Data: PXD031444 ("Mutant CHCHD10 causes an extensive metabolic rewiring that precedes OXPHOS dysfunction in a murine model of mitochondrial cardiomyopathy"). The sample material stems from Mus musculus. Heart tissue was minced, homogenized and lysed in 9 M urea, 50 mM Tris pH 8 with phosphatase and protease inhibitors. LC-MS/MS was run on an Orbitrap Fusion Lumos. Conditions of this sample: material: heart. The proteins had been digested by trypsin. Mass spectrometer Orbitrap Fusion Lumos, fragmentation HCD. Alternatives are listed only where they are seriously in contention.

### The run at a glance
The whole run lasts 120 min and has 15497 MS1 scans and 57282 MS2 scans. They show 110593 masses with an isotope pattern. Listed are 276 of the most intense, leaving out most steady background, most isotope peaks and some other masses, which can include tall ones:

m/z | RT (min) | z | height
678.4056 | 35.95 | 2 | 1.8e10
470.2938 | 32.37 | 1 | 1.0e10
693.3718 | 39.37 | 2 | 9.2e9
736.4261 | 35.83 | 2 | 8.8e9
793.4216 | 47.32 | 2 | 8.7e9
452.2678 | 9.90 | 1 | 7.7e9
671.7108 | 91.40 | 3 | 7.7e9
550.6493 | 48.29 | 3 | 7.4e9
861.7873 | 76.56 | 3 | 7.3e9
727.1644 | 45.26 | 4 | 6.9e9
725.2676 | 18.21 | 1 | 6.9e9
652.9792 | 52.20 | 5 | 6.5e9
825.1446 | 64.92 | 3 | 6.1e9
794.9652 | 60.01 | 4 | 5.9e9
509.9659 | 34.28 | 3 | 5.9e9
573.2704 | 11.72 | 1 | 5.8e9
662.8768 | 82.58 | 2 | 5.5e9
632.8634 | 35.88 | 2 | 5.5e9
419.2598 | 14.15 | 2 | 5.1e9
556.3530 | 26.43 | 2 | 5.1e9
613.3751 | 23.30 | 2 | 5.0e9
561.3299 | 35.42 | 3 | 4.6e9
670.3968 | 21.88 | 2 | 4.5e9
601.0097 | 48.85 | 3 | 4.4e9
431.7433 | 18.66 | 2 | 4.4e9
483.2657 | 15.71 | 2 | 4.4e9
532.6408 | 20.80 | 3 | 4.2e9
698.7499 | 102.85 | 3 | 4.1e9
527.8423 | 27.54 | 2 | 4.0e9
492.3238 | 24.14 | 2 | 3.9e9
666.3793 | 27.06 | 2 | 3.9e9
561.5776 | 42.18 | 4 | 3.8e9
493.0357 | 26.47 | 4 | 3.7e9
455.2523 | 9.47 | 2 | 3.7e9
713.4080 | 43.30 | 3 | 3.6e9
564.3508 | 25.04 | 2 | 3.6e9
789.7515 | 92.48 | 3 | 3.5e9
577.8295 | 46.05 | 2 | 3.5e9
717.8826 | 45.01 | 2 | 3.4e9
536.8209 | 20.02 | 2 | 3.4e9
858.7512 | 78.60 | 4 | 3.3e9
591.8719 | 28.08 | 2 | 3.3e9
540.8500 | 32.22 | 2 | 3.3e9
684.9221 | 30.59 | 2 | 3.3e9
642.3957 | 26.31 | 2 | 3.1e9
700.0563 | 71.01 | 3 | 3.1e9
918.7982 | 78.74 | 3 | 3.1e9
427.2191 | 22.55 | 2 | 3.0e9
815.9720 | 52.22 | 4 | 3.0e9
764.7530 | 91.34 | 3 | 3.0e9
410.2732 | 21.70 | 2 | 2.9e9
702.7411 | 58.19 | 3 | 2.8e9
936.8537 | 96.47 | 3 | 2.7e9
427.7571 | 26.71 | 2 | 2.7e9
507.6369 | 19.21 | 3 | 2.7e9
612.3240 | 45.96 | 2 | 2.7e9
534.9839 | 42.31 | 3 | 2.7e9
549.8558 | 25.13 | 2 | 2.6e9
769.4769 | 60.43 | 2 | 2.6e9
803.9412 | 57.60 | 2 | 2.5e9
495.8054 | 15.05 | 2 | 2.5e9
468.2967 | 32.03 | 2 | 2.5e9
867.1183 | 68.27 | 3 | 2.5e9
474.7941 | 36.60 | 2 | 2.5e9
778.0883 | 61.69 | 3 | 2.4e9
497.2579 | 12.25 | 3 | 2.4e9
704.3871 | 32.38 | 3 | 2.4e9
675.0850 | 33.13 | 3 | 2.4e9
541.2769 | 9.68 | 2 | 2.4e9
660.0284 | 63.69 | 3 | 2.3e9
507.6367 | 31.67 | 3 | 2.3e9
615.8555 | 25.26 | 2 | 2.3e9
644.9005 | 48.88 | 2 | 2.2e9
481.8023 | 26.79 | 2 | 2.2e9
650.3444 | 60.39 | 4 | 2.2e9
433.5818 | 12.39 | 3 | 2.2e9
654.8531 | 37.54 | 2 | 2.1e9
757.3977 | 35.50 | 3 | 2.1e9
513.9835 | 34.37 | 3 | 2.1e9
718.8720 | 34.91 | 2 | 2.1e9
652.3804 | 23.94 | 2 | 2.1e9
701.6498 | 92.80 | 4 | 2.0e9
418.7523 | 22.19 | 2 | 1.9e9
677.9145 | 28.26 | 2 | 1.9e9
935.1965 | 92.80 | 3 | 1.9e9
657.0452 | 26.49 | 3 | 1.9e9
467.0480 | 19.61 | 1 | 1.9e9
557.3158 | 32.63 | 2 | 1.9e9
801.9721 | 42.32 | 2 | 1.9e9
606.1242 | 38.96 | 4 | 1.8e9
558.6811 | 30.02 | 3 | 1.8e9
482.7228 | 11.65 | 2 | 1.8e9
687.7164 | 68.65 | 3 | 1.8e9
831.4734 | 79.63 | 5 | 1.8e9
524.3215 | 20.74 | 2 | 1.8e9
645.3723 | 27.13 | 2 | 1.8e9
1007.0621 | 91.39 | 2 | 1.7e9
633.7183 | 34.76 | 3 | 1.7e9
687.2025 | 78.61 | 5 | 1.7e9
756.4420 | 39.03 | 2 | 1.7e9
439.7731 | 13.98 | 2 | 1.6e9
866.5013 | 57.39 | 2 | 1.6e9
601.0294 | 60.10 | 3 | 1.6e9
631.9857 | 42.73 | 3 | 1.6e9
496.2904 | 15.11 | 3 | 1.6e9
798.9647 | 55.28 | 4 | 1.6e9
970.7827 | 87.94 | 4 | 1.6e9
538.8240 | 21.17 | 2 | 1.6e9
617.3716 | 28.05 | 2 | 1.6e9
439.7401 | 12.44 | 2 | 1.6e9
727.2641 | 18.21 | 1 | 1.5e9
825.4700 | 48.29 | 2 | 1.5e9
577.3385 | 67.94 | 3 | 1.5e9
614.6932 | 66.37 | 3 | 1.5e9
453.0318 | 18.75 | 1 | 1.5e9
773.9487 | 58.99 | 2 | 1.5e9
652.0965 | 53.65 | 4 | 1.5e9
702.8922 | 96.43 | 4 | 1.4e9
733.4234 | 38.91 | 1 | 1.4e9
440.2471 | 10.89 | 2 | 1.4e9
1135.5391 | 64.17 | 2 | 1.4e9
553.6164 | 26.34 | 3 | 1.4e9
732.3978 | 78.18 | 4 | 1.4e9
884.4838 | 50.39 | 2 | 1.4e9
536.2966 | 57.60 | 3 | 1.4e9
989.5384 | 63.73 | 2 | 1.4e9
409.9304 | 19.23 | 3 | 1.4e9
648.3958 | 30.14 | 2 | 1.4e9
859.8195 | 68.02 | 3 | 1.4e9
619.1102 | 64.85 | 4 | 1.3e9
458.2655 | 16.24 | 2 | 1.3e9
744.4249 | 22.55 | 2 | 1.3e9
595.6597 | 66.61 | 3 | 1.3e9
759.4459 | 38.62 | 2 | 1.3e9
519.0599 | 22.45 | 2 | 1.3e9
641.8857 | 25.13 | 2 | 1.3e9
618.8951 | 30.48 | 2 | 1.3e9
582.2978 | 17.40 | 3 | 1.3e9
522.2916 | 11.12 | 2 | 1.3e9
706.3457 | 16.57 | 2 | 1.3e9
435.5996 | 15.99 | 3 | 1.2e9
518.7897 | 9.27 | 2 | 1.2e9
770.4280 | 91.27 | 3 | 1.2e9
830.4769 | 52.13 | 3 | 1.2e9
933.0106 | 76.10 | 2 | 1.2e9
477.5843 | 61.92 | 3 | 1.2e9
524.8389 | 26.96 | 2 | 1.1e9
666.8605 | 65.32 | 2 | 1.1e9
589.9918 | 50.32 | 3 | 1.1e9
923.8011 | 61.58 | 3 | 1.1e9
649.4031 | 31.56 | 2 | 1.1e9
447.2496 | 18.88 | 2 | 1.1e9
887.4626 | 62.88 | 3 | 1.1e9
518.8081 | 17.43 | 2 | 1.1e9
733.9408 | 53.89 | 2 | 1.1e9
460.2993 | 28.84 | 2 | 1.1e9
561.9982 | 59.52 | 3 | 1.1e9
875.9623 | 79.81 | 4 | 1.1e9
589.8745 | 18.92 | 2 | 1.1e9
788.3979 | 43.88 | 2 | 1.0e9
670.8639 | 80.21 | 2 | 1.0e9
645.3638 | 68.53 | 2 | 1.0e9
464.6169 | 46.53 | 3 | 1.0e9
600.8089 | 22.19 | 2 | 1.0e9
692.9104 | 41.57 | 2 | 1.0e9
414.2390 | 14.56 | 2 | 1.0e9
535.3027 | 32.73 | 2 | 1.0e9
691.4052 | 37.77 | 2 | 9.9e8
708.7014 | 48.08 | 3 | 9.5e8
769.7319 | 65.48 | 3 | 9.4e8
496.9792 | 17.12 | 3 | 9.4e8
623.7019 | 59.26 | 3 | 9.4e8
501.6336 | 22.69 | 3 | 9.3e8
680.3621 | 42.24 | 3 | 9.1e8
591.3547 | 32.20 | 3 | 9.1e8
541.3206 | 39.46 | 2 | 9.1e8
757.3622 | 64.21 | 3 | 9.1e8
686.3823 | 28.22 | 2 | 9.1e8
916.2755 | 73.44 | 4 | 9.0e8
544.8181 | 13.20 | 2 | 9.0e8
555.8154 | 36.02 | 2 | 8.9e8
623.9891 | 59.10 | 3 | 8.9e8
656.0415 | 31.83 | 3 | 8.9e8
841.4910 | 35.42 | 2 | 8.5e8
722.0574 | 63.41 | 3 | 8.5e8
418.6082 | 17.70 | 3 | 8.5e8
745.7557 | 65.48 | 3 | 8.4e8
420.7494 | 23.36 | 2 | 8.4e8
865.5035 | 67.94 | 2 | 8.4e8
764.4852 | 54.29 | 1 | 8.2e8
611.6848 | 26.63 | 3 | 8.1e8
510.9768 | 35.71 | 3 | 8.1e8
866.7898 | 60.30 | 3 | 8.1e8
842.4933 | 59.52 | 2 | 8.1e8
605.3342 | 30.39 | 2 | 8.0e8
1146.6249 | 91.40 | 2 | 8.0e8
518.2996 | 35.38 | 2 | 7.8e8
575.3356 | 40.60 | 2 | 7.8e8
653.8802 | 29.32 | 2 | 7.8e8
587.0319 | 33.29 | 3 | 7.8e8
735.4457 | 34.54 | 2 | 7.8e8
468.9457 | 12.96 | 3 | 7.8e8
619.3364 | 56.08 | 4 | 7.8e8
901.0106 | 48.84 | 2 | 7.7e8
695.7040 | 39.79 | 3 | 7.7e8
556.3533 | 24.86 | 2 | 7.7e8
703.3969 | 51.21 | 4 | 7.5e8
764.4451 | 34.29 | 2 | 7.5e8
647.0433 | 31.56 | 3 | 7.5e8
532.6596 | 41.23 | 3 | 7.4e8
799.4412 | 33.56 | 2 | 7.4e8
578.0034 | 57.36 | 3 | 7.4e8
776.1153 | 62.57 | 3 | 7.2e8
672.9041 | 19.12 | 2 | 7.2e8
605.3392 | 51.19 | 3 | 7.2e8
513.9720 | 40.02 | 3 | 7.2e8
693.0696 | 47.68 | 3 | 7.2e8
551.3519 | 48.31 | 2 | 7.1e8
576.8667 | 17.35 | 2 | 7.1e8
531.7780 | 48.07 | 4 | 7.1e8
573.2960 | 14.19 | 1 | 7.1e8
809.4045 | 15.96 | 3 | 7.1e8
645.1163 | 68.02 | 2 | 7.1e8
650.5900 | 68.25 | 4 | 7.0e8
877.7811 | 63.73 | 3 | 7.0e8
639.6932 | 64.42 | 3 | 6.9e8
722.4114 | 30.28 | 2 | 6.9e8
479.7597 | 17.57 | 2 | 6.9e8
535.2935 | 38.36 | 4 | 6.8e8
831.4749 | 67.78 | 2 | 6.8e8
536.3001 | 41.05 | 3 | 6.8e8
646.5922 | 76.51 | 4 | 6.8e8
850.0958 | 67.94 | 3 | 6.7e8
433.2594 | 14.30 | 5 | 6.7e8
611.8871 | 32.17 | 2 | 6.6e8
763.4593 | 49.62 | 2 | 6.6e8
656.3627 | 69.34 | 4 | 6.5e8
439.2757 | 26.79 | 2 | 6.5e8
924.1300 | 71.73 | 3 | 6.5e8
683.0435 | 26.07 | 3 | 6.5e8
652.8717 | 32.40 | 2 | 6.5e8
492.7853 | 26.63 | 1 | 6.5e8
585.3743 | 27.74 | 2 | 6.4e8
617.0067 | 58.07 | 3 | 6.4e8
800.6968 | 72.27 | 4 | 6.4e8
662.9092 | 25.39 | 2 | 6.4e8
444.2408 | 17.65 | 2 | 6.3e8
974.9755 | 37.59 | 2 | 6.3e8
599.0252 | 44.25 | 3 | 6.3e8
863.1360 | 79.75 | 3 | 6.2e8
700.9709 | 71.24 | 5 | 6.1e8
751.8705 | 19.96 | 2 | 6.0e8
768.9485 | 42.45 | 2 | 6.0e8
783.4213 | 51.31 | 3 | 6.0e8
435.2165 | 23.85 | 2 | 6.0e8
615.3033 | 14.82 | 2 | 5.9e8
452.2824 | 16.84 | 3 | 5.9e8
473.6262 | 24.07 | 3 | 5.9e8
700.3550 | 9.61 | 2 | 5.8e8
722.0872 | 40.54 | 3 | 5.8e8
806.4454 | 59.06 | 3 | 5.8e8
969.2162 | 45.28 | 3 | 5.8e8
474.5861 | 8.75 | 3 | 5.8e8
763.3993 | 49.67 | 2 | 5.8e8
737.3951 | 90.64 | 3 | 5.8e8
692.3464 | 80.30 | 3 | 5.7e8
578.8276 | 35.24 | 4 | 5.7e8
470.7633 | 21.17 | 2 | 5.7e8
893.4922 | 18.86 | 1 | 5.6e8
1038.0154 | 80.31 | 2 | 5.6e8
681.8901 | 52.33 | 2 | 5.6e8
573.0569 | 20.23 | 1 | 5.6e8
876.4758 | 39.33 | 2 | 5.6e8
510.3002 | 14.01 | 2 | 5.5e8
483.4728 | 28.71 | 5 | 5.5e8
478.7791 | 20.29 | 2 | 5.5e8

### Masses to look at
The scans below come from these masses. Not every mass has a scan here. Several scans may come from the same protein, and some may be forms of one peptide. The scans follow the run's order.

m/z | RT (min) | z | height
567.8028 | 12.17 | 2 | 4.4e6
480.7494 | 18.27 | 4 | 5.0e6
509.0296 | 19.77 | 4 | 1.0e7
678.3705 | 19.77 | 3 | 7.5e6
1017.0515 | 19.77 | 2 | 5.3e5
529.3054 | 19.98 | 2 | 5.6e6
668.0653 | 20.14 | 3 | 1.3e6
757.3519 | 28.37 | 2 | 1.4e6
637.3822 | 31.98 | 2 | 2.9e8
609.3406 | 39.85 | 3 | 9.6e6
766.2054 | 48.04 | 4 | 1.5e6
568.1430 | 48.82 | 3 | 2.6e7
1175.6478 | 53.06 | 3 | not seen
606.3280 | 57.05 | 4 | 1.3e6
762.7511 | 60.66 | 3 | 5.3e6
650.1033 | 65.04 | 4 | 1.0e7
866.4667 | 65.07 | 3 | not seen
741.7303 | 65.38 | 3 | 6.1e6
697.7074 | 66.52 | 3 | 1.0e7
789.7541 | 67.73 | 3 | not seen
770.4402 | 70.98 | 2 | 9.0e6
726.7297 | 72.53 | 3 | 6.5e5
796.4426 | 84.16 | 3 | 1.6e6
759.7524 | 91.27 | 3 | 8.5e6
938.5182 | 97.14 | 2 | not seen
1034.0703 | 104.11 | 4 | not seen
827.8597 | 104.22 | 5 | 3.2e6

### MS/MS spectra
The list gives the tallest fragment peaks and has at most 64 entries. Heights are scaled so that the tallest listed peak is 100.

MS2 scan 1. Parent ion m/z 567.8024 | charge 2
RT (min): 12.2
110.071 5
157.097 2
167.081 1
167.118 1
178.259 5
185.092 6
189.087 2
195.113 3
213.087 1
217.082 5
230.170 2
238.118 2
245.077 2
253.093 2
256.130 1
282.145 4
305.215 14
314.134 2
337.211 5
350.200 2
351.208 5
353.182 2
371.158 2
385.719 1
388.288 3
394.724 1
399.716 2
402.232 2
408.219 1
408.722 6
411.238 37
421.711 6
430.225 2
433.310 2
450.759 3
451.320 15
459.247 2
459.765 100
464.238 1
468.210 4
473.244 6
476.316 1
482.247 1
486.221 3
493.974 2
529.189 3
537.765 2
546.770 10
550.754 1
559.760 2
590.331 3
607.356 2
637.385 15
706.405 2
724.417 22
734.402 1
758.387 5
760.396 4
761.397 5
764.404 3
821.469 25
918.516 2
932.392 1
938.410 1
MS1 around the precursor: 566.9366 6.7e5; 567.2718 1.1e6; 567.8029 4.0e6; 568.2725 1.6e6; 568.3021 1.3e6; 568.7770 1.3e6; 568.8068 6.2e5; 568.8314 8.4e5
Peptide call: TDPPSADK[TMTpro] (firm, 98%)
Identified fragments: 451.320 is y1 | 637.385 is y3 | 724.417 is y4 | 821.469 is y5 | 411.238 is y5^2 | 918.516 is y6 | 459.765 is y6^2 | 217.082 is b2 | 314.134 is b3 | 433.310 is y1-H2O | 706.405 is y4-H2O | 402.232 is y5-H2O^2 | 450.759 is y6-H2O^2 | 189.087 is a2 | 157.097 is internal PS-CO | 167.081 is internal PS-H2O | 167.118 is internal PP-CO | 185.092 is internal PS | 195.113 is internal PP | 213.087 is internal DP | 238.118 is internal PSA-H2O | 256.130 is internal PSA | 282.145 is internal PPS | 353.182 is internal PPSA | 371.158 is internal PSAD | 468.210 is internal PPSAD | 305.215 is cleaved tag

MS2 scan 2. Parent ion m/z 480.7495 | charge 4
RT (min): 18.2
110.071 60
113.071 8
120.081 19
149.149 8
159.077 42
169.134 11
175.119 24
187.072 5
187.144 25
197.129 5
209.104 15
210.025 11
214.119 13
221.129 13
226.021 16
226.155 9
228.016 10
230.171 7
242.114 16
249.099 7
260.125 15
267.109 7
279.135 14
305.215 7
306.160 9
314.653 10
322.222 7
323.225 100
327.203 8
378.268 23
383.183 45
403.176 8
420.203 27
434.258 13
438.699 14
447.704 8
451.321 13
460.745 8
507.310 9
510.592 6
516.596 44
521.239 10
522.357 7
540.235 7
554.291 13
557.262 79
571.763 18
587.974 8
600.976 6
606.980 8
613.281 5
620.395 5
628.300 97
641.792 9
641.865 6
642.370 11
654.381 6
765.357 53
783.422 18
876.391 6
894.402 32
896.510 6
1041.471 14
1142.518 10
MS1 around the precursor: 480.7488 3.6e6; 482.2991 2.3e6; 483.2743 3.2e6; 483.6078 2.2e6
Peptide call: [TMTpro]-TGTITTFEHAHNMR (firm, 99%)
Identified fragments: 175.119 is y1 | 306.160 is y2 | 420.203 is y3 | 557.262 is y4 | 279.135 is y4^2 | 628.300 is y5 | 314.653 is y5^2 | 765.357 is y6 | 383.183 is y6^2 | 894.402 is y7 | 447.704 is y7^2 | 1041.471 is y8 | 521.239 is y8^2 | 1142.518 is y9 | 571.763 is y9^2 | 403.176 is y3-NH3 | 540.235 is y4-NH3 | 876.391 is y7-H2O | 438.699 is y7-H2O^2 | 613.281 is y10-H2O^2 | 378.268 is a1 | 159.077 is internal GT | 209.104 is internal HA | 249.099 is internal EH-H2O | 267.109 is internal EH | 110.071 is imm(H) | 120.081 is imm(F) | 305.215 is cleaved tag

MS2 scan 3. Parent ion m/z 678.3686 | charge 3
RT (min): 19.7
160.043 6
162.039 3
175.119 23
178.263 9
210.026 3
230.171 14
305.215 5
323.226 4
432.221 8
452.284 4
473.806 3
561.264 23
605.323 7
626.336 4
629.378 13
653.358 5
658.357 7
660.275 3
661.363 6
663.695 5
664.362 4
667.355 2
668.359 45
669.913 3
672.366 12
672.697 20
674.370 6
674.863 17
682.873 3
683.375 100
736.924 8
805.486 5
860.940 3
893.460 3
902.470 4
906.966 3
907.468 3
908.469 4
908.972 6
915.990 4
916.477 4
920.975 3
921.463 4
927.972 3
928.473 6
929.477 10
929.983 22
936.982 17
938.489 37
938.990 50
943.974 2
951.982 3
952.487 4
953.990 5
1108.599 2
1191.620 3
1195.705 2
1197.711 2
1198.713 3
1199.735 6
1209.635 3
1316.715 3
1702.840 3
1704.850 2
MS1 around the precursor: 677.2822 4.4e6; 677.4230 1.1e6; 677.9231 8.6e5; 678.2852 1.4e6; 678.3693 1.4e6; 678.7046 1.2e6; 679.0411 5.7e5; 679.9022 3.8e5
Peptide call: [TMTpro]-FTDTRK[TMTpro]DEQER (firm, 99%)
Identified fragments: 175.119 is y1 | 432.221 is y3 | 561.264 is y4 | 1108.599 is y6 | 683.375 is y8^2 | 452.284 is b1 | 668.359 is b3 | 736.924 is b7^2 | 674.370 is y8-H2O^2 | 674.863 is y8-NH3^2 | 672.366 is precursor-H2O^3 | 672.697 is precursor-NH3^3 | 805.486 is internal DTRK[TMTpro] | 305.215 is cleaved tag

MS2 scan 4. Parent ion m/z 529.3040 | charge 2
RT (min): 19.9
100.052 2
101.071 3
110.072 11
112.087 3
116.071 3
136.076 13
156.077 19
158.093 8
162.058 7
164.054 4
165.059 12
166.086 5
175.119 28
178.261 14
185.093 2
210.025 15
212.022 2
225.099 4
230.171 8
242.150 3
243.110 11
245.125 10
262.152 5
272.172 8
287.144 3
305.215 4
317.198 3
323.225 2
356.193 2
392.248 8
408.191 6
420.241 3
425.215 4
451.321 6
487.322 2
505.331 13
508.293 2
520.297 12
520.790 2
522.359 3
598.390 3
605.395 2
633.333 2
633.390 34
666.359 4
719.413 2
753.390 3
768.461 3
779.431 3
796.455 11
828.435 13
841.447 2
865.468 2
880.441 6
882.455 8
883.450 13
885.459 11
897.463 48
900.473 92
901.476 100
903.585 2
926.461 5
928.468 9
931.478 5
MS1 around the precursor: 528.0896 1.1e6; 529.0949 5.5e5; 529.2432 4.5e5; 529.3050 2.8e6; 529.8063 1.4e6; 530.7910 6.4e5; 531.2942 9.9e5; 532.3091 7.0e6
Peptide call: [TMTpro]-LSAGYSR (tentative, 50%) / [TMTpro]-SLAGYSR (speculative, 5%)
Two adjacent residues could be the other way round.
Identified fragments (best match): 175.119 is y1 | 262.152 is y2 | 425.215 is y3 | 505.331 is b2 | 633.390 is b4 | 796.455 is b5 | 158.093 is y1-NH3 | 245.125 is y2-NH3 | 408.191 is y3-NH3 | 487.322 is b2-H2O | 865.468 is b6-H2O | 605.395 is a4 | 768.461 is a5 | 520.297 is precursor-H2O^2 | 520.790 is precursor-NH3^2 | 112.087 is imm(R-NH3) | 136.076 is imm(Y) | 305.215 is cleaved tag

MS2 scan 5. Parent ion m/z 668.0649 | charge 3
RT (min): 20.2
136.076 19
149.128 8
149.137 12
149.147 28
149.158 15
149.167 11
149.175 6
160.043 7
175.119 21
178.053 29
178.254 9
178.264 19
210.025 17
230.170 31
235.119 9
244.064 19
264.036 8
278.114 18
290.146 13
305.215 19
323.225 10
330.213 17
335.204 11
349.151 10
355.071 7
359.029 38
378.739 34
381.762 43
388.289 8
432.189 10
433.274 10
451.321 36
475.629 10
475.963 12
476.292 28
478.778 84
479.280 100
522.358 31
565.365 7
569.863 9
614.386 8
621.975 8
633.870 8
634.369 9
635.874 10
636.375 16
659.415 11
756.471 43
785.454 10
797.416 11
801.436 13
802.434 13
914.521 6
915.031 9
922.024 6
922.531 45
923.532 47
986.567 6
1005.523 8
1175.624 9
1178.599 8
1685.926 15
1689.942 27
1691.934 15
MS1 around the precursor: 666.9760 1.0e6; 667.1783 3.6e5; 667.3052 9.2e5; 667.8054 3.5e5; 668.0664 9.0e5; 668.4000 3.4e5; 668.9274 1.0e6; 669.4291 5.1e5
Peptide call: [TMTpro]-QSEQVEK[TMTpro]NK[TMTpro] (good, 90%)
Identified fragments: 451.321 is y1 | 565.365 is y2 | 785.454 is y8^2 | 433.274 is b1 | 1005.523 is b6 | 305.215 is cleaved tag

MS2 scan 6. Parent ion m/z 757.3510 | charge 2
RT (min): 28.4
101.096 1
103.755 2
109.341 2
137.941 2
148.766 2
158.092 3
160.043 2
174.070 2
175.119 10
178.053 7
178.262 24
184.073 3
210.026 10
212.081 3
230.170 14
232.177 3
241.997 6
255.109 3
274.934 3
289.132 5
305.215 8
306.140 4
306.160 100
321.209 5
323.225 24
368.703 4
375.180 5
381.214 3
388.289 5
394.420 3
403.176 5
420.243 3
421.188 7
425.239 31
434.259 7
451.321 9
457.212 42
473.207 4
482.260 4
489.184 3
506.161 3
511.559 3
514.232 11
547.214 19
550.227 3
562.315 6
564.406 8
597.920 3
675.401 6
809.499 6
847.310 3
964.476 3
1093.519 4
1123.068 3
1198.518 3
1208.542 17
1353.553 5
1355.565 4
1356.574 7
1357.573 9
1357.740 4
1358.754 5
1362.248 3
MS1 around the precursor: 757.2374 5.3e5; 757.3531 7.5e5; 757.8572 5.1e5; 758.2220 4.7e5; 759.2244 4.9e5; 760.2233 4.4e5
Peptide call: [TMTpro]-EGALC[Carbamidomethyl]EEN[Deamidated]MR (firm, 99%)
Identified fragments: 175.119 is y1 | 306.160 is y2 | 421.188 is y3 | 550.227 is y4 | 434.259 is b1 | 562.315 is b3 | 675.401 is b4 | 964.476 is b6 | 1093.519 is b7 | 1208.542 is b8 | 158.092 is y1-NH3 | 289.132 is y2-NH3 | 403.176 is y3-H2O | 305.215 is cleaved tag

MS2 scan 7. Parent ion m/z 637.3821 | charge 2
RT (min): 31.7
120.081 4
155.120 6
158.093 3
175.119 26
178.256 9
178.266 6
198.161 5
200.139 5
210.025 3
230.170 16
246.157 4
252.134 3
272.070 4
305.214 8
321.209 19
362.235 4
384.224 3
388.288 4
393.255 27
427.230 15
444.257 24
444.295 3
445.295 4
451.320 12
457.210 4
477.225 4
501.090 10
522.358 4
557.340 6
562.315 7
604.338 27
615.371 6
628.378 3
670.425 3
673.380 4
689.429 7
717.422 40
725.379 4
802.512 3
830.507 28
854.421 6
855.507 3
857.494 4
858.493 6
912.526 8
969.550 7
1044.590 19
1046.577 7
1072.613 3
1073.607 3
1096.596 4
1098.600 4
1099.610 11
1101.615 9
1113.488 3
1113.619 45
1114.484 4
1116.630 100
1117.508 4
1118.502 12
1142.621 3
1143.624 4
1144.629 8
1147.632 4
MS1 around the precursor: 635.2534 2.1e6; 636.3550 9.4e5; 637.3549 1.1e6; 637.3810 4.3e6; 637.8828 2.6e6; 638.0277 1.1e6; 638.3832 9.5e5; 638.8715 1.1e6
Peptide call: [TMTpro]-GGGQIIPTAR (firm, 99%)
Identified fragments: 175.119 is y1 | 246.157 is y2 | 444.257 is y4 | 557.340 is y5 | 670.425 is y6 | 855.507 is y8 | 912.526 is y9 | 362.235 is b1 | 604.338 is b4 | 717.422 is b5 | 830.507 is b6 | 158.093 is y1-NH3 | 427.230 is y4-NH3 | 689.429 is a5 | 802.512 is a6 | 628.378 is precursor-H2O^2 | 305.214 is cleaved tag

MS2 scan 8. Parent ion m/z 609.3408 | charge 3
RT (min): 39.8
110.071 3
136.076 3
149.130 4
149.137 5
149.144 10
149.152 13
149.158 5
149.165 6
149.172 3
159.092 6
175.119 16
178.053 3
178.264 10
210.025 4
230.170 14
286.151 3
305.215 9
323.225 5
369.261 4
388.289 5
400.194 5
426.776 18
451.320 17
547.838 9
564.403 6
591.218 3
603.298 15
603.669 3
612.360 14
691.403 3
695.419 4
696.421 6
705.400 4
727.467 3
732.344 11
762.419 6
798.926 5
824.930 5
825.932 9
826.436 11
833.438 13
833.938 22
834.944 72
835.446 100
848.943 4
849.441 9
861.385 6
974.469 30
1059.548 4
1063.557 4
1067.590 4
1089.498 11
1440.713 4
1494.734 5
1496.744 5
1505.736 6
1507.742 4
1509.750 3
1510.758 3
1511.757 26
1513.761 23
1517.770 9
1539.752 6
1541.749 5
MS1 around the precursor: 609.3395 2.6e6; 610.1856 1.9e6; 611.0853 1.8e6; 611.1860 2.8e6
Peptide call: [TMTpro]-K[TMTpro]DLEEWNQR (firm, 99%)
Identified fragments: 175.119 is y1 | 603.298 is y4 | 732.344 is y5 | 861.385 is y6 | 974.469 is y7 | 1089.498 is y8 | 369.261 is b1^2 | 426.776 is b2^2 | 547.838 is b4^2 | 612.360 is b5^2 | 705.400 is b6^2 | 762.419 is b7^2 | 286.151 is y2-NH3 | 400.194 is y3-NH3 | 603.669 is precursor-NH3^3 | 159.092 is imm(W) | 305.215 is cleaved tag

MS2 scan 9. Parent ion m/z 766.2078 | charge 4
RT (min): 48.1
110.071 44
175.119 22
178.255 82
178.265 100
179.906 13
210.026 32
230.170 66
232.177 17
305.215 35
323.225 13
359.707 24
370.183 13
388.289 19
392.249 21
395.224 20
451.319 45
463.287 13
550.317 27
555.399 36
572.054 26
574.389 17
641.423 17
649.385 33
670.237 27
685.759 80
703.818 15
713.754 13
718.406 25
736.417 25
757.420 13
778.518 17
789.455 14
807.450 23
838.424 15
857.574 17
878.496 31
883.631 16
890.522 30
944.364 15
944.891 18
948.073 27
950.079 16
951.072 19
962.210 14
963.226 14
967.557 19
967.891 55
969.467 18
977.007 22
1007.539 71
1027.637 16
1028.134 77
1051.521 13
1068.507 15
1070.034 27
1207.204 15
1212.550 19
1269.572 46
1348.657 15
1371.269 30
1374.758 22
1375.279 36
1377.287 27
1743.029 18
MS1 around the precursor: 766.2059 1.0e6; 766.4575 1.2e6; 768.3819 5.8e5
Peptide call: [TMTpro]-SASVSAAEPEDK[TMTpro]GDIIK[TMTpro]K[TMTpro] (firm, 99%)
Identified fragments: 451.319 is y1 | 883.631 is y2 | 555.399 is y4^2 | 641.423 is y6^2 | 857.574 is y7^2 | 572.054 is y7^3 | 1028.134 is y10^2 | 685.759 is y10^3 | 1207.204 is y14^2 | 392.249 is b1 | 463.287 is b2 | 550.317 is b3 | 649.385 is b4 | 736.417 is b5 | 807.450 is b6 | 878.496 is b7 | 1007.539 is b8 | 1348.657 is b11 | 977.007 is b14^2 | 718.406 is b5-H2O | 789.455 is b6-H2O | 305.215 is cleaved tag

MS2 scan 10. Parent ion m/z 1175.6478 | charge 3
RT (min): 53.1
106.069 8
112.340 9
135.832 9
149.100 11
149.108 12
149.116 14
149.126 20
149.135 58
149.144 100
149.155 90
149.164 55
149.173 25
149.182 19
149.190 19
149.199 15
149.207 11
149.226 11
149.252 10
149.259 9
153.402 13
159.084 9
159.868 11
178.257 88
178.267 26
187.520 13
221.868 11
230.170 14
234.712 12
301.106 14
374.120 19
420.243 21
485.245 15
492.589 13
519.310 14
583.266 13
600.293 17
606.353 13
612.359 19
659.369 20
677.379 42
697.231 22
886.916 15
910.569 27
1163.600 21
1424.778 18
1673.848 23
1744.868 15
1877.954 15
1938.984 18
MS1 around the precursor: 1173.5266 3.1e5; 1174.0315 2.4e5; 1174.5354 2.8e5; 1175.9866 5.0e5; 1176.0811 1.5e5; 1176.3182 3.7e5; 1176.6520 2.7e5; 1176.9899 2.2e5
Peptide call: [TMTpro]-DVSAPPPVSK[TMTpro]PPAPTQPSPQPQIPC[Carbamidomethyl]PAR (good, 90%)
Identified fragments: 600.293 is y5 | 1163.600 is y10 | 1673.848 is y15 | 1744.868 is y16 | 1938.984 is y18 | 1424.778 is y24^2 | 420.243 is b1 | 519.310 is b2 | 677.379 is b4 | 583.266 is y5-NH3 | 659.369 is b4-H2O | 910.569 is internal PPPVSK[TMTpro]

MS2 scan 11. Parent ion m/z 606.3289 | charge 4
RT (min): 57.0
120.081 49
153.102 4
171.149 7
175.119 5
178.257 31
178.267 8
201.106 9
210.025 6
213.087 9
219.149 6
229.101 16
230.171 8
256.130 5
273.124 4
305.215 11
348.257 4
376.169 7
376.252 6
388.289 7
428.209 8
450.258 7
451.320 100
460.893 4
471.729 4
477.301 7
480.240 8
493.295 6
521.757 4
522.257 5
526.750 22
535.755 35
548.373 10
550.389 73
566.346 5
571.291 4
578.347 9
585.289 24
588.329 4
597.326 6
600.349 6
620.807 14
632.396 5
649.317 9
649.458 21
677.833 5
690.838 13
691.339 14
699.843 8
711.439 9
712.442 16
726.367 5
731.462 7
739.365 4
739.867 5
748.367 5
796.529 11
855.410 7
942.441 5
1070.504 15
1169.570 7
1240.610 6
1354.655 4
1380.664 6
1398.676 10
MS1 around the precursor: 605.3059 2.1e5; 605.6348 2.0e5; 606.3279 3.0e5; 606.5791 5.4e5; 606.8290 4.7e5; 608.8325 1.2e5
Peptide call: RGHVFEESQVAGTPMFVVK[TMTpro] (firm, 99%)
Identified fragments: 451.320 is y1 | 550.389 is y2 | 649.458 is y3 | 796.529 is y4 | 450.258 is b4 | 597.326 is b5 | 726.367 is b6 | 855.410 is b7 | 428.209 is b7^2 | 942.441 is b8 | 471.729 is b8^2 | 1070.504 is b9 | 535.755 is b9^2 | 1169.570 is b10 | 585.289 is b10^2 | 1240.610 is b11 | 620.807 is b11^2 | 649.317 is b12^2 | 1398.676 is b13 | 699.843 is b13^2 | 748.367 is b14^2 | 526.750 is b9-H2O^2 | 1380.664 is b13-H2O | 690.838 is b13-H2O^2 | 739.365 is b14-H2O^2 | 201.106 is internal PM-CO | 229.101 is internal PM | 256.130 is internal GTP | 376.169 is internal PMF | 120.081 is imm(F) | 305.215 is cleaved tag | 691.339 is b13-H2O^2 isotope | 739.867 is b14-H2O^2 isotope

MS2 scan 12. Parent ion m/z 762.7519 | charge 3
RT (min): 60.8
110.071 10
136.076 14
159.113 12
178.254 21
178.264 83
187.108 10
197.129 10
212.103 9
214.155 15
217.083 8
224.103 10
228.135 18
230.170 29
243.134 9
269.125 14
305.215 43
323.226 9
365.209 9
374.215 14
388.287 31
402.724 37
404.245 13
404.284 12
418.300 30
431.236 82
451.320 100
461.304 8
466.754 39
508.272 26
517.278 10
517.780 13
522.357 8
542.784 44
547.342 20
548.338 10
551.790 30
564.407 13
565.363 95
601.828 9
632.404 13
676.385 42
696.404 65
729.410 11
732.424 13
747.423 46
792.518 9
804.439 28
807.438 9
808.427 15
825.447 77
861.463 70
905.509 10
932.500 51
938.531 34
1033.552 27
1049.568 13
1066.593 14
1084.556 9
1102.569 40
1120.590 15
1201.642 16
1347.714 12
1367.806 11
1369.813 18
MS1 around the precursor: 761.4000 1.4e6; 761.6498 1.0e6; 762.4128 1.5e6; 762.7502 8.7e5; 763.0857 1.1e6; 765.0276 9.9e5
Peptide call: [TMTpro]-LEEAGGATSVQIEMNK[TMTpro] with an M+1 precursor (good, 90%)
Identified fragments: 451.320 is y1 | 565.363 is y2 | 696.404 is y3 | 825.447 is y4 | 938.531 is y5 | 1066.593 is y6 | 418.300 is b1 | 547.342 is b2 | 676.385 is b3 | 747.423 is b4 | 804.439 is b5 | 861.463 is b6 | 932.500 is b7 | 1033.552 is b8 | 1120.590 is b9 | 1347.714 is b11 | 548.338 is y2-NH3 | 807.438 is y4-H2O | 808.427 is y4-NH3 | 1049.568 is y6-NH3 | 729.410 is b4-H2O | 1102.569 is b9-H2O | 1201.642 is b10-H2O | 159.113 is internal SV-CO | 187.108 is internal SV | 228.135 is internal VQ | 243.134 is internal IE | 305.215 is cleaved tag

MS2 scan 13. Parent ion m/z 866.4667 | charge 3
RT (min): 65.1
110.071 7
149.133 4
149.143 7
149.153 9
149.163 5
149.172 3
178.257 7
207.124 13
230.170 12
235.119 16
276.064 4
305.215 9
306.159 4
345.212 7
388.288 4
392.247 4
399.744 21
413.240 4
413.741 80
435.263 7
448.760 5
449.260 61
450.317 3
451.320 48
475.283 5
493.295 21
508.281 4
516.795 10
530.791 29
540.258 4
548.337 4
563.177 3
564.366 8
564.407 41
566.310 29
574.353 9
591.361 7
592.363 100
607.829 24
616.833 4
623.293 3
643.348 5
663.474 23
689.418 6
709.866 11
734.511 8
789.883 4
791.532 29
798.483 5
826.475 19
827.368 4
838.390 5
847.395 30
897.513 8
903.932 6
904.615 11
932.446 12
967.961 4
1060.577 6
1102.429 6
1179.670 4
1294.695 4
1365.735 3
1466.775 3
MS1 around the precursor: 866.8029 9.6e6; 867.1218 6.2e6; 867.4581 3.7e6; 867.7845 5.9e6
Peptide call: [TMTpro]-STVPHAYATADC[Carbamidomethyl]DLGAVLK[TMTpro] (firm, 99%)
Identified fragments: 451.320 is y1 | 564.407 is y2 | 663.474 is y3 | 734.511 is y4 | 791.532 is y5 | 904.615 is y6 | 1179.670 is y8 | 1294.695 is y9 | 1365.735 is y10 | 1466.775 is y11 | 392.247 is b1 | 493.295 is b2 | 592.363 is b3 | 689.418 is b4 | 826.475 is b5 | 413.741 is b5^2 | 897.513 is b6 | 449.260 is b6^2 | 1060.577 is b7 | 530.791 is b7^2 | 566.310 is b8^2 | 616.833 is b9^2 | 709.866 is b11^2 | 789.883 is b12^2 | 847.395 is b13^2 | 903.932 is b14^2 | 932.446 is b15^2 | 967.961 is b16^2 | 475.283 is b2-H2O | 574.353 is b3-H2O | 607.829 is b9-H2O^2 | 643.348 is b10-H2O^2 | 838.390 is b13-H2O^2 | 564.366 is a3 | 798.483 is a5 | 207.124 is internal PH-CO | 235.119 is internal PH | 276.064 is internal DC[Carbamidomethyl] | 306.159 is internal PHA | 540.258 is internal PHAYA | 110.071 is imm(H) | 305.215 is cleaved tag

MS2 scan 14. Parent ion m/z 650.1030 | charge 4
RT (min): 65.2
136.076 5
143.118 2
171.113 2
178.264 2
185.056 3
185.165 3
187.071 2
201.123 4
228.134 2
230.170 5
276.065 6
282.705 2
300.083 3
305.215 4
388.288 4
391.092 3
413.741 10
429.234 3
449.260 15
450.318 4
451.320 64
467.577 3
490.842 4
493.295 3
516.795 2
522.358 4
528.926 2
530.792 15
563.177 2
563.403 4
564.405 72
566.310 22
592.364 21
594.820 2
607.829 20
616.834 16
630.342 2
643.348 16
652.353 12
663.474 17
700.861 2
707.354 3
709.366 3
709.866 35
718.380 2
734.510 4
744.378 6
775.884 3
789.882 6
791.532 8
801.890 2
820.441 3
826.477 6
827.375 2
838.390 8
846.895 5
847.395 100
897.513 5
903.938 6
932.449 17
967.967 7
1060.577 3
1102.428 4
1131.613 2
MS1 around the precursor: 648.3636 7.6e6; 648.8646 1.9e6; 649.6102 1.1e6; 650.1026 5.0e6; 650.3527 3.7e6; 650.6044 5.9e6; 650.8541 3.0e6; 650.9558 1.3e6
Same neutral mass as scan 13, at another charge and at about the same time. The peaks in common include scan 13's b14^2, b15^2, b16^2, y1, y2, y3, y4 and y5.
Peptide call: [TMTpro]-STVPHAYATADC[Carbamidomethyl]DLGAVLK[TMTpro] (firm, 99%)
Identified fragments: 451.320 is y1 | 564.405 is y2 | 282.705 is y2^2 | 663.474 is y3 | 734.510 is y4 | 791.532 is y5 | 493.295 is b2 | 592.364 is b3 | 826.477 is b5 | 413.741 is b5^2 | 897.513 is b6 | 449.260 is b6^2 | 1060.577 is b7 | 530.792 is b7^2 | 1131.613 is b8 | 566.310 is b8^2 | 616.834 is b9^2 | 652.353 is b10^2 | 709.866 is b11^2 | 789.882 is b12^2 | 847.395 is b13^2 | 903.938 is b14^2 | 932.449 is b15^2 | 967.967 is b16^2 | 607.829 is b9-H2O^2 | 643.348 is b10-H2O^2 | 700.861 is b11-H2O^2 | 838.390 is b13-H2O^2 | 143.118 is internal LG-CO | 171.113 is internal LG | 187.071 is internal AD | 201.123 is internal TV | 228.134 is internal GAV | 276.065 is internal DC[Carbamidomethyl] | 391.092 is internal DC[Carbamidomethyl]D | 136.076 is imm(Y) | 305.215 is cleaved tag

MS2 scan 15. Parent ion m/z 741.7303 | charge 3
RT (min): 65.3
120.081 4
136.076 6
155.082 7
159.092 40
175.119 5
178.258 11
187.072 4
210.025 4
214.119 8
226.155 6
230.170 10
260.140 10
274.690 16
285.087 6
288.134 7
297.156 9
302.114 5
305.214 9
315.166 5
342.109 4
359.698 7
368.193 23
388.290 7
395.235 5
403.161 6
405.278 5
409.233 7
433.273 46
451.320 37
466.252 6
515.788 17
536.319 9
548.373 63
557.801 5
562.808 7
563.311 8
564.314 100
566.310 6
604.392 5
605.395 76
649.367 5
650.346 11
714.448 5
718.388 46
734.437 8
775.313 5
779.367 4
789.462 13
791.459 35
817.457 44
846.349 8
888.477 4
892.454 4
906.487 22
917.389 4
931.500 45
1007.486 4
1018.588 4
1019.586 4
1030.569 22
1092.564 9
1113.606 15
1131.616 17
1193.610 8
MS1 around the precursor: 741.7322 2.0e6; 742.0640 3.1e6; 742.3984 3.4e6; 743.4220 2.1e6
Peptide call: [TMTpro]-QMPGVNVTWDGEGPK[TMTpro] (firm, 99%)
Identified fragments: 451.320 is y1 | 548.373 is y2 | 274.690 is y2^2 | 605.395 is y3 | 734.437 is y4 | 791.459 is y5 | 906.487 is y6 | 1092.564 is y7 | 1193.610 is y8 | 433.273 is b1 | 564.314 is b2 | 718.388 is b4 | 817.457 is b5 | 931.500 is b6 | 1030.569 is b7 | 1131.616 is b8 | 888.477 is y6-H2O | 1113.606 is b8-H2O | 405.278 is a1 | 536.319 is a2 | 789.462 is a5 | 155.082 is internal PG | 187.072 is internal GE | 214.119 is internal VN | 260.140 is internal TW-CO | 288.134 is internal TW | 297.156 is internal NVT-H2O | 302.114 is internal WD | 315.166 is internal NVT | 368.193 is internal PGVN | 403.161 is internal TWD | 159.092 is imm(W) | 305.214 is cleaved tag

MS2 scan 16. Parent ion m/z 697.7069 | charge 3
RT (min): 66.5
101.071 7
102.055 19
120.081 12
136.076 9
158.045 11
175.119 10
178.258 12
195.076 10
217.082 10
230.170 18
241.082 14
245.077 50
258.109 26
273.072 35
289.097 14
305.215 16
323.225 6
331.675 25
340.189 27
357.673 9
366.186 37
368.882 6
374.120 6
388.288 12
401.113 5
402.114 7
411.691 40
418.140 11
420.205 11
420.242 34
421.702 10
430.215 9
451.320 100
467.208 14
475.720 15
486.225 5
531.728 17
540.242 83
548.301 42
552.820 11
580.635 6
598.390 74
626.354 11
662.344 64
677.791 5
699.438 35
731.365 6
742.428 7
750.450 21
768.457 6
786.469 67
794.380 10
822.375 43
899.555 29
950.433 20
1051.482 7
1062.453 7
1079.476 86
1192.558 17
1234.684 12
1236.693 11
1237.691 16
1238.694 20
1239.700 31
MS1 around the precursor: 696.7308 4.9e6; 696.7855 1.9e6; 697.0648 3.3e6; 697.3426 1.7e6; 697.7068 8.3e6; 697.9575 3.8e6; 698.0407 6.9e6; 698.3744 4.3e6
Peptide call: [TMTpro]-DQNC[Carbamidomethyl]QEILSTFK[TMTpro] (firm, 99%)
Identified fragments: 451.320 is y1 | 598.390 is y2 | 699.438 is y3 | 786.469 is y4 | 899.555 is y5 | 420.242 is b1 | 548.301 is b2 | 662.344 is b3 | 822.375 is b4 | 950.433 is b5 | 1079.476 is b6 | 1192.558 is b7 | 768.457 is y4-H2O | 1062.453 is b6-NH3 | 794.380 is a4 | 1051.482 is a6 | 258.109 is internal QE | 289.097 is internal C[Carbamidomethyl]Q | 418.140 is internal C[Carbamidomethyl]QE | 101.071 is imm(Q) | 102.055 is imm(E) | 120.081 is imm(F) | 305.215 is cleaved tag

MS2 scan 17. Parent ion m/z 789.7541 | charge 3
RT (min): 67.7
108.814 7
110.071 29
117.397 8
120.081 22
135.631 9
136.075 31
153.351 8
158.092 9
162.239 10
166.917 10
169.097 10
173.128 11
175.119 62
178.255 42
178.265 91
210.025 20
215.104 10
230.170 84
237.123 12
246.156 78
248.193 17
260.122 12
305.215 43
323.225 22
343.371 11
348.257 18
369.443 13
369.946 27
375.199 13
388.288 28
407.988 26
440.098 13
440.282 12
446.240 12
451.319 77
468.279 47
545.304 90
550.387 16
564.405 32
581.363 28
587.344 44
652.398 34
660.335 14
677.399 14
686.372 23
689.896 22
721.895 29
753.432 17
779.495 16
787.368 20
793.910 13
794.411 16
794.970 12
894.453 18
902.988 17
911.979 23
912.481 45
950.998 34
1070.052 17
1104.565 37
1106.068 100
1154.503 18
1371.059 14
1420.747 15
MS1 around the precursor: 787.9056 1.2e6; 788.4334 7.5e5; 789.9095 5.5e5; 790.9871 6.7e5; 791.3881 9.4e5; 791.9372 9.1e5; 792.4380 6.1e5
Peptide call: [TMTpro]-YLAEK[TMTpro]YEW[Oxidation]DVAEAR (good, 90%)
Identified fragments: 175.119 is y1 | 246.156 is y2 | 375.199 is y3 | 446.240 is y4 | 545.304 is y5 | 660.335 is y6 | 1154.503 is y9 | 793.910 is y10^2 | 468.279 is b1 | 581.363 is b2 | 652.398 is b3 | 753.432 is b7^2 | 911.979 is b9^2 | 158.092 is y1-NH3 | 440.282 is a1 | 136.075 is imm(Y) | 305.215 is cleaved tag | 794.411 is y10^2 isotope | 912.481 is b9^2 isotope

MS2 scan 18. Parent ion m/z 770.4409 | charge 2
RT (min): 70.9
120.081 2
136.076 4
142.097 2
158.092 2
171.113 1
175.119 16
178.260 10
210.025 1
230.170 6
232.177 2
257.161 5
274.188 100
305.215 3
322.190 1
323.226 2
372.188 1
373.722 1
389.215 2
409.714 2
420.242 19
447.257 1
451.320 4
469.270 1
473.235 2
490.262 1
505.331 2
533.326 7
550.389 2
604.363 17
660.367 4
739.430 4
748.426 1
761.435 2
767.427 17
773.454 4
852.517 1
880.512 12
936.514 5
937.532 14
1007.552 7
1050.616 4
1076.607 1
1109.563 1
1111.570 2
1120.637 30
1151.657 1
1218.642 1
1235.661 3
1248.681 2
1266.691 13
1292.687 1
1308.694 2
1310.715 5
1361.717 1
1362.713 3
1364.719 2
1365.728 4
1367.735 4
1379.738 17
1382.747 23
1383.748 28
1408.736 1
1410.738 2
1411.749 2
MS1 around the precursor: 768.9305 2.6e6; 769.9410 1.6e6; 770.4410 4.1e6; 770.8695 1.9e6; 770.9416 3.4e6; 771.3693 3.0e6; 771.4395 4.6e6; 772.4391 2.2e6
Peptide call: [TMTpro]-DIAYLGITDVR (firm, 99%)
Identified fragments: 175.119 is y1 | 274.188 is y2 | 389.215 is y3 | 490.262 is y4 | 660.367 is y6 | 773.454 is y7 | 936.514 is y8 | 1007.552 is y9 | 1120.637 is y10 | 420.242 is b1 | 533.326 is b2 | 604.363 is b3 | 767.427 is b4 | 880.512 is b5 | 937.532 is b6 | 1050.616 is b7 | 1151.657 is b8 | 1266.691 is b9 | 158.092 is y1-NH3 | 257.161 is y2-NH3 | 372.188 is y3-NH3 | 473.235 is y4-NH3 | 1248.681 is b9-H2O | 505.331 is a2 | 739.430 is a4 | 852.517 is a5 | 761.435 is precursor-H2O^2 | 171.113 is internal LG | 447.257 is internal YLGI | 136.076 is imm(Y) | 305.215 is cleaved tag

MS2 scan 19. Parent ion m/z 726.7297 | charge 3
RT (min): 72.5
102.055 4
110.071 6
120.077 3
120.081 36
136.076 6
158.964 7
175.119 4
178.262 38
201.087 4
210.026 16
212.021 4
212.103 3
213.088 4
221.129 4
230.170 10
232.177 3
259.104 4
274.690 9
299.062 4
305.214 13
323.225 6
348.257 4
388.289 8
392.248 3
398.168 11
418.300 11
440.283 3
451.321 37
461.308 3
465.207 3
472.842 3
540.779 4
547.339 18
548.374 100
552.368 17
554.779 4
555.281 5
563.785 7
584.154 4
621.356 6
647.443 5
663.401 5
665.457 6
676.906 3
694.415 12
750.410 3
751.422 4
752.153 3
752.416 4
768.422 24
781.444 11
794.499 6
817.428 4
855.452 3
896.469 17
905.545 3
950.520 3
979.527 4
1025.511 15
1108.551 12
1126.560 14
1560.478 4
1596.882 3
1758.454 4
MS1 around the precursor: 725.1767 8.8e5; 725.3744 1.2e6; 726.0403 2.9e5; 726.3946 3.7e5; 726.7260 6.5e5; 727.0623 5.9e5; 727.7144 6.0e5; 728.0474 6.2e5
Peptide call: [TMTpro]-LEFSDETFGSNVPK[TMTpro] (good, 90%)
Identified fragments: 451.321 is y1 | 548.374 is y2 | 274.690 is y2^2 | 647.443 is y3 | 905.545 is y6 | 418.300 is b1 | 547.339 is b2 | 694.415 is b3 | 781.444 is b4 | 896.469 is b5 | 1025.511 is b6 | 1126.560 is b7 | 1108.551 is b7-H2O | 259.104 is internal GSN | 102.055 is imm(E) | 120.081 is imm(F) | 305.214 is cleaved tag

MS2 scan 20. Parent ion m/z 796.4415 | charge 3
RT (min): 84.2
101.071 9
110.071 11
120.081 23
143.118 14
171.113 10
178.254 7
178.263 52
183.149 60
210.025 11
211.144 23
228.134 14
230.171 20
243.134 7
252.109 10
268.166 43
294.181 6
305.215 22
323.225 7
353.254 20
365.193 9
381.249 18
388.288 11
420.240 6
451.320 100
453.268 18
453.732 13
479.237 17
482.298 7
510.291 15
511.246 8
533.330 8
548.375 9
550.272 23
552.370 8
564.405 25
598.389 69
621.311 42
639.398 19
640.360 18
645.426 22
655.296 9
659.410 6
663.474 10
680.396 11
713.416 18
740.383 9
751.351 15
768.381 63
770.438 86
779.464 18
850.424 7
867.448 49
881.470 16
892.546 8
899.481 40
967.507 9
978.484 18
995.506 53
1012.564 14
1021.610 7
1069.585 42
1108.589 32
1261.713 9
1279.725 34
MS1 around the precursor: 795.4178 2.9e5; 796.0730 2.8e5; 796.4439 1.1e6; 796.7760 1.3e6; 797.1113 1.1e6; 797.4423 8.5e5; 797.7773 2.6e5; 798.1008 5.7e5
Peptide call: LNHNAAFVQIPIGLEGDFK[TMTpro] (firm, 99%)
Identified fragments: 451.320 is y1 | 598.389 is y2 | 713.416 is y3 | 770.438 is y4 | 899.481 is y5 | 1012.564 is y6 | 1069.585 is y7 | 1279.725 is y9 | 640.360 is y9^2 | 228.134 is b2 | 365.193 is b3 | 479.237 is b4 | 550.272 is b5 | 621.311 is b6 | 768.381 is b7 | 867.448 is b8 | 995.506 is b9 | 1108.589 is b10 | 881.470 is y5-H2O | 1261.713 is y9-H2O | 751.351 is b7-NH3 | 850.424 is b8-NH3 | 978.484 is b9-NH3 | 740.383 is a7 | 967.507 is a9 | 143.118 is internal IG-CO | 171.113 is internal IG | 183.149 is internal IP-CO | 211.144 is internal IP | 243.134 is internal LE | 252.109 is internal NH | 268.166 is internal PIG | 381.249 is internal IPIG | 510.291 is internal PIGLE | 101.071 is imm(Q) | 110.071 is imm(H) | 120.081 is imm(F) | 305.215 is cleaved tag

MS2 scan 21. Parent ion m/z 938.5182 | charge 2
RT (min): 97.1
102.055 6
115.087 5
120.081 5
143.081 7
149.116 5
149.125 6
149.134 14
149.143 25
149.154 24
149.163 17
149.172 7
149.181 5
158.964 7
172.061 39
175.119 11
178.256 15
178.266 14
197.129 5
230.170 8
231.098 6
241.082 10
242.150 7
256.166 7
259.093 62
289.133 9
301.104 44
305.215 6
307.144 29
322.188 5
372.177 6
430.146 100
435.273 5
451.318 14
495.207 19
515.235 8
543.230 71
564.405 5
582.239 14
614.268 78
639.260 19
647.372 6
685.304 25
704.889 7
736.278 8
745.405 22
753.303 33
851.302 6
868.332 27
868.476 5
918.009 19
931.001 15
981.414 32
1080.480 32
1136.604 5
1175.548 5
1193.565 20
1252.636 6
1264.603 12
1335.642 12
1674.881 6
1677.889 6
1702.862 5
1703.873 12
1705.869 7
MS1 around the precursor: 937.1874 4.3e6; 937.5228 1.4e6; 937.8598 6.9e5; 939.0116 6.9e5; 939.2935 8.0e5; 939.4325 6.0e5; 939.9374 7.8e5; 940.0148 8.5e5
Peptide call: not identified

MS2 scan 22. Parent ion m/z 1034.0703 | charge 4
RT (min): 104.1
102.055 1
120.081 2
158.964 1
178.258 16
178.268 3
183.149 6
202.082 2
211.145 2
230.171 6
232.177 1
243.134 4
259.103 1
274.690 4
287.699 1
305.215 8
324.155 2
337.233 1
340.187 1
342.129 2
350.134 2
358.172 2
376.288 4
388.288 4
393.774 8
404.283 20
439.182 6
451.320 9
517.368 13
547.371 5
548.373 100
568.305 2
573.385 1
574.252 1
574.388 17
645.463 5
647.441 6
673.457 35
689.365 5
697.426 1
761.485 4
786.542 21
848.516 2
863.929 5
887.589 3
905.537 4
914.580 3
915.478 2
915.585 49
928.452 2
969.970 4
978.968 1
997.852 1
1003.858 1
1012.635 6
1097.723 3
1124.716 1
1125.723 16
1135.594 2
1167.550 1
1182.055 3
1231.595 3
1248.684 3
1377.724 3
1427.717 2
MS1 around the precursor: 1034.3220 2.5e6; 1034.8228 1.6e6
Compared with scan 19, the neutral mass is about 1955.08 Da heavier. Shared peaks include that scan's y1, y2, y2^2, y3 and y6.
Peptide call: [TMTpro]-VIGVLEPLPPEDYTK[TMTpro]LEFSDETFGSNVPK[TMTpro] (firm, 99%)
Identified fragments: 451.320 is y1 | 548.373 is y2 | 274.690 is y2^2 | 647.441 is y3 | 761.485 is y4 | 848.516 is y5 | 905.537 is y6 | 404.283 is b1 | 517.368 is b2 | 574.388 is b3 | 673.457 is b4 | 786.542 is b5 | 915.585 is b6 | 1012.635 is b7 | 1125.723 is b8 | 376.288 is a1 | 645.463 is a4 | 887.589 is a6 | 1097.723 is a8 | 183.149 is internal PL-CO | 202.082 is internal SN | 211.145 is internal PL | 243.134 is internal LE | 259.103 is internal GSN | 324.155 is internal PPE | 340.187 is internal LEP | 342.129 is internal PED | 350.134 is internal FSD | 358.172 is internal GSNV | 439.182 is internal PPED | 102.055 is imm(E) | 120.081 is imm(F) | 305.215 is cleaved tag

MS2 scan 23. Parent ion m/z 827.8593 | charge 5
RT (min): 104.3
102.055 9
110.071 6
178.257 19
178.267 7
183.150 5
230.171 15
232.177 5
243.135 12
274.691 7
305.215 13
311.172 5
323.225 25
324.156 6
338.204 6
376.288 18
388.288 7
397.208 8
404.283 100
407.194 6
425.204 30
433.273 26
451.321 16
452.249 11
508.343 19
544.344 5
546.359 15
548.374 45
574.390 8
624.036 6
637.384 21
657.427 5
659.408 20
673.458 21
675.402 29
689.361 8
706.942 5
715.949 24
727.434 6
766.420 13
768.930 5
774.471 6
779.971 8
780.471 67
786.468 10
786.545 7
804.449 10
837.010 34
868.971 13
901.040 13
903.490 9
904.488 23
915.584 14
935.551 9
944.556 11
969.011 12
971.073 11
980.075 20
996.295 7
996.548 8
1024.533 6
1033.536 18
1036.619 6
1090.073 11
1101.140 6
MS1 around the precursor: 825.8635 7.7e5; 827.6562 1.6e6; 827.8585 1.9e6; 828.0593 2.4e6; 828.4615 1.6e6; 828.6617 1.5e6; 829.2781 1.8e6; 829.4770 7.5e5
Peptide call: [TMTpro]-VIGVLEPLPPEDYTK[TMTpro]LEFSDETFGSNVPK[TMTpro] with an M+2 precursor (good, 85%)
Identified fragments: 451.321 is y1 | 548.374 is y2 | 274.691 is y2^2 | 404.283 is b1 | 574.390 is b3 | 673.458 is b4 | 786.545 is b5 | 915.584 is b6 | 376.288 is a1 | 311.172 is internal NVP | 324.156 is internal PPE | 102.055 is imm(E) | 305.215 is cleaved tag

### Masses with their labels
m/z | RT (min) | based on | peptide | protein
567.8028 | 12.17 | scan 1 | TDPPSADK[TMTpro] | Grpel1
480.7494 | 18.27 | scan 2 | [TMTpro]-TGTITTFEHAHNMR | Eef2
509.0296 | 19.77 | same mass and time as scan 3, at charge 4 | [TMTpro]-FTDTRK[TMTpro]DEQER | Eef2
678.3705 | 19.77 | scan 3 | [TMTpro]-FTDTRK[TMTpro]DEQER | Eef2
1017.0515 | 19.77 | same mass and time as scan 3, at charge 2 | [TMTpro]-FTDTRK[TMTpro]DEQER | Eef2
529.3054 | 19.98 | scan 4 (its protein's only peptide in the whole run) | [TMTpro]-LSAGYSR (uncertain) | Scnn1a, if the peptide is right (rests on one peptide)
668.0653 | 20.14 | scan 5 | [TMTpro]-QSEQVEK[TMTpro]NK[TMTpro] | Cltb
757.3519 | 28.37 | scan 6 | [TMTpro]-EGALC[Carbamidomethyl]EEN[Deamidated]MR | Eef2
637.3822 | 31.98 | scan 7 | [TMTpro]-GGGQIIPTAR | Eef2 (or a close relative)
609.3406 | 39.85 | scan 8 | [TMTpro]-K[TMTpro]DLEEWNQR | Cltb
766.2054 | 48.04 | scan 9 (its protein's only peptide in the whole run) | [TMTpro]-SASVSAAEPEDK[TMTpro]GDIIK[TMTpro]K[TMTpro] | Vps13a (rests on one peptide)
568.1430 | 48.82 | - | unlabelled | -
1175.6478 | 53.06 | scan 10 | [TMTpro]-DVSAPPPVSK[TMTpro]PPAPTQPSPQPQIPC[Carbamidomethyl]PAR | Pdhx
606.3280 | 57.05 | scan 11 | RGHVFEESQVAGTPMFVVK[TMTpro] | Eef2
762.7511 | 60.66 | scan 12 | [TMTpro]-LEEAGGATSVQIEMNK[TMTpro] with an M+1 precursor | Myh6 (or a close relative)
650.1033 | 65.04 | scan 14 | [TMTpro]-STVPHAYATADC[Carbamidomethyl]DLGAVLK[TMTpro] | Pdhx
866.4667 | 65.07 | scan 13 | [TMTpro]-STVPHAYATADC[Carbamidomethyl]DLGAVLK[TMTpro] | Pdhx
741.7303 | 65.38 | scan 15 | [TMTpro]-QMPGVNVTWDGEGPK[TMTpro] | Pdhx
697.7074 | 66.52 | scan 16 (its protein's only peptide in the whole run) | [TMTpro]-DQNC[Carbamidomethyl]QEILSTFK[TMTpro] | Cd38 (rests on one peptide)
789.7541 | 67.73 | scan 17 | [TMTpro]-YLAEK[TMTpro]YEW[Oxidation]DVAEAR | Eef2
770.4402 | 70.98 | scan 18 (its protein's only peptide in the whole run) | [TMTpro]-DIAYLGITDVR | Mbl2 (rests on one peptide)
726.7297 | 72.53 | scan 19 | [TMTpro]-LEFSDETFGSNVPK[TMTpro] | Gfm1
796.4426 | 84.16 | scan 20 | LNHNAAFVQIPIGLEGDFK[TMTpro] | Gfm1
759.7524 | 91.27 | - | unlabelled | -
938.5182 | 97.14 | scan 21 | unlabelled | -
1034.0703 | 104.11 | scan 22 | [TMTpro]-VIGVLEPLPPEDYTK[TMTpro]LEFSDETFGSNVPK[TMTpro] | Gfm1
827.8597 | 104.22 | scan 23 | [TMTpro]-VIGVLEPLPPEDYTK[TMTpro]LEFSDETFGSNVPK[TMTpro] with an M+2 precursor | Gfm1

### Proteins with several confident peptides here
- Scans 2, 3, 6, 7, 11 and 17: 6 peptides of Elongation factor 2 (Eef2, P58252). These scans cover residues 56-66, 482-495, 634-647, 689-698, 717-726 and 767-785 of its 858 residues. 1 of the peptides could also come from a close relative.
- Scans 5 and 8: 2 peptides of Clathrin light chain B (Cltb, Q6IRU5). These scans cover residues 134-151 of its 229 residues.
- Scans 10, 13, 14 and 15: 3 peptides of Pyruvate dehydrogenase protein X component, mitochondrial (Pdhx, Q8BKZ9). These scans cover residues 146-173, 296-314 and 342-356 of its 501 residues.
- Scans 19, 20, 22 and 23: 3 peptides of Elongation factor G, mitochondrial (Gfm1, Q8K0D5). These scans cover residues 195-213 and 552-580 of its 751 residues.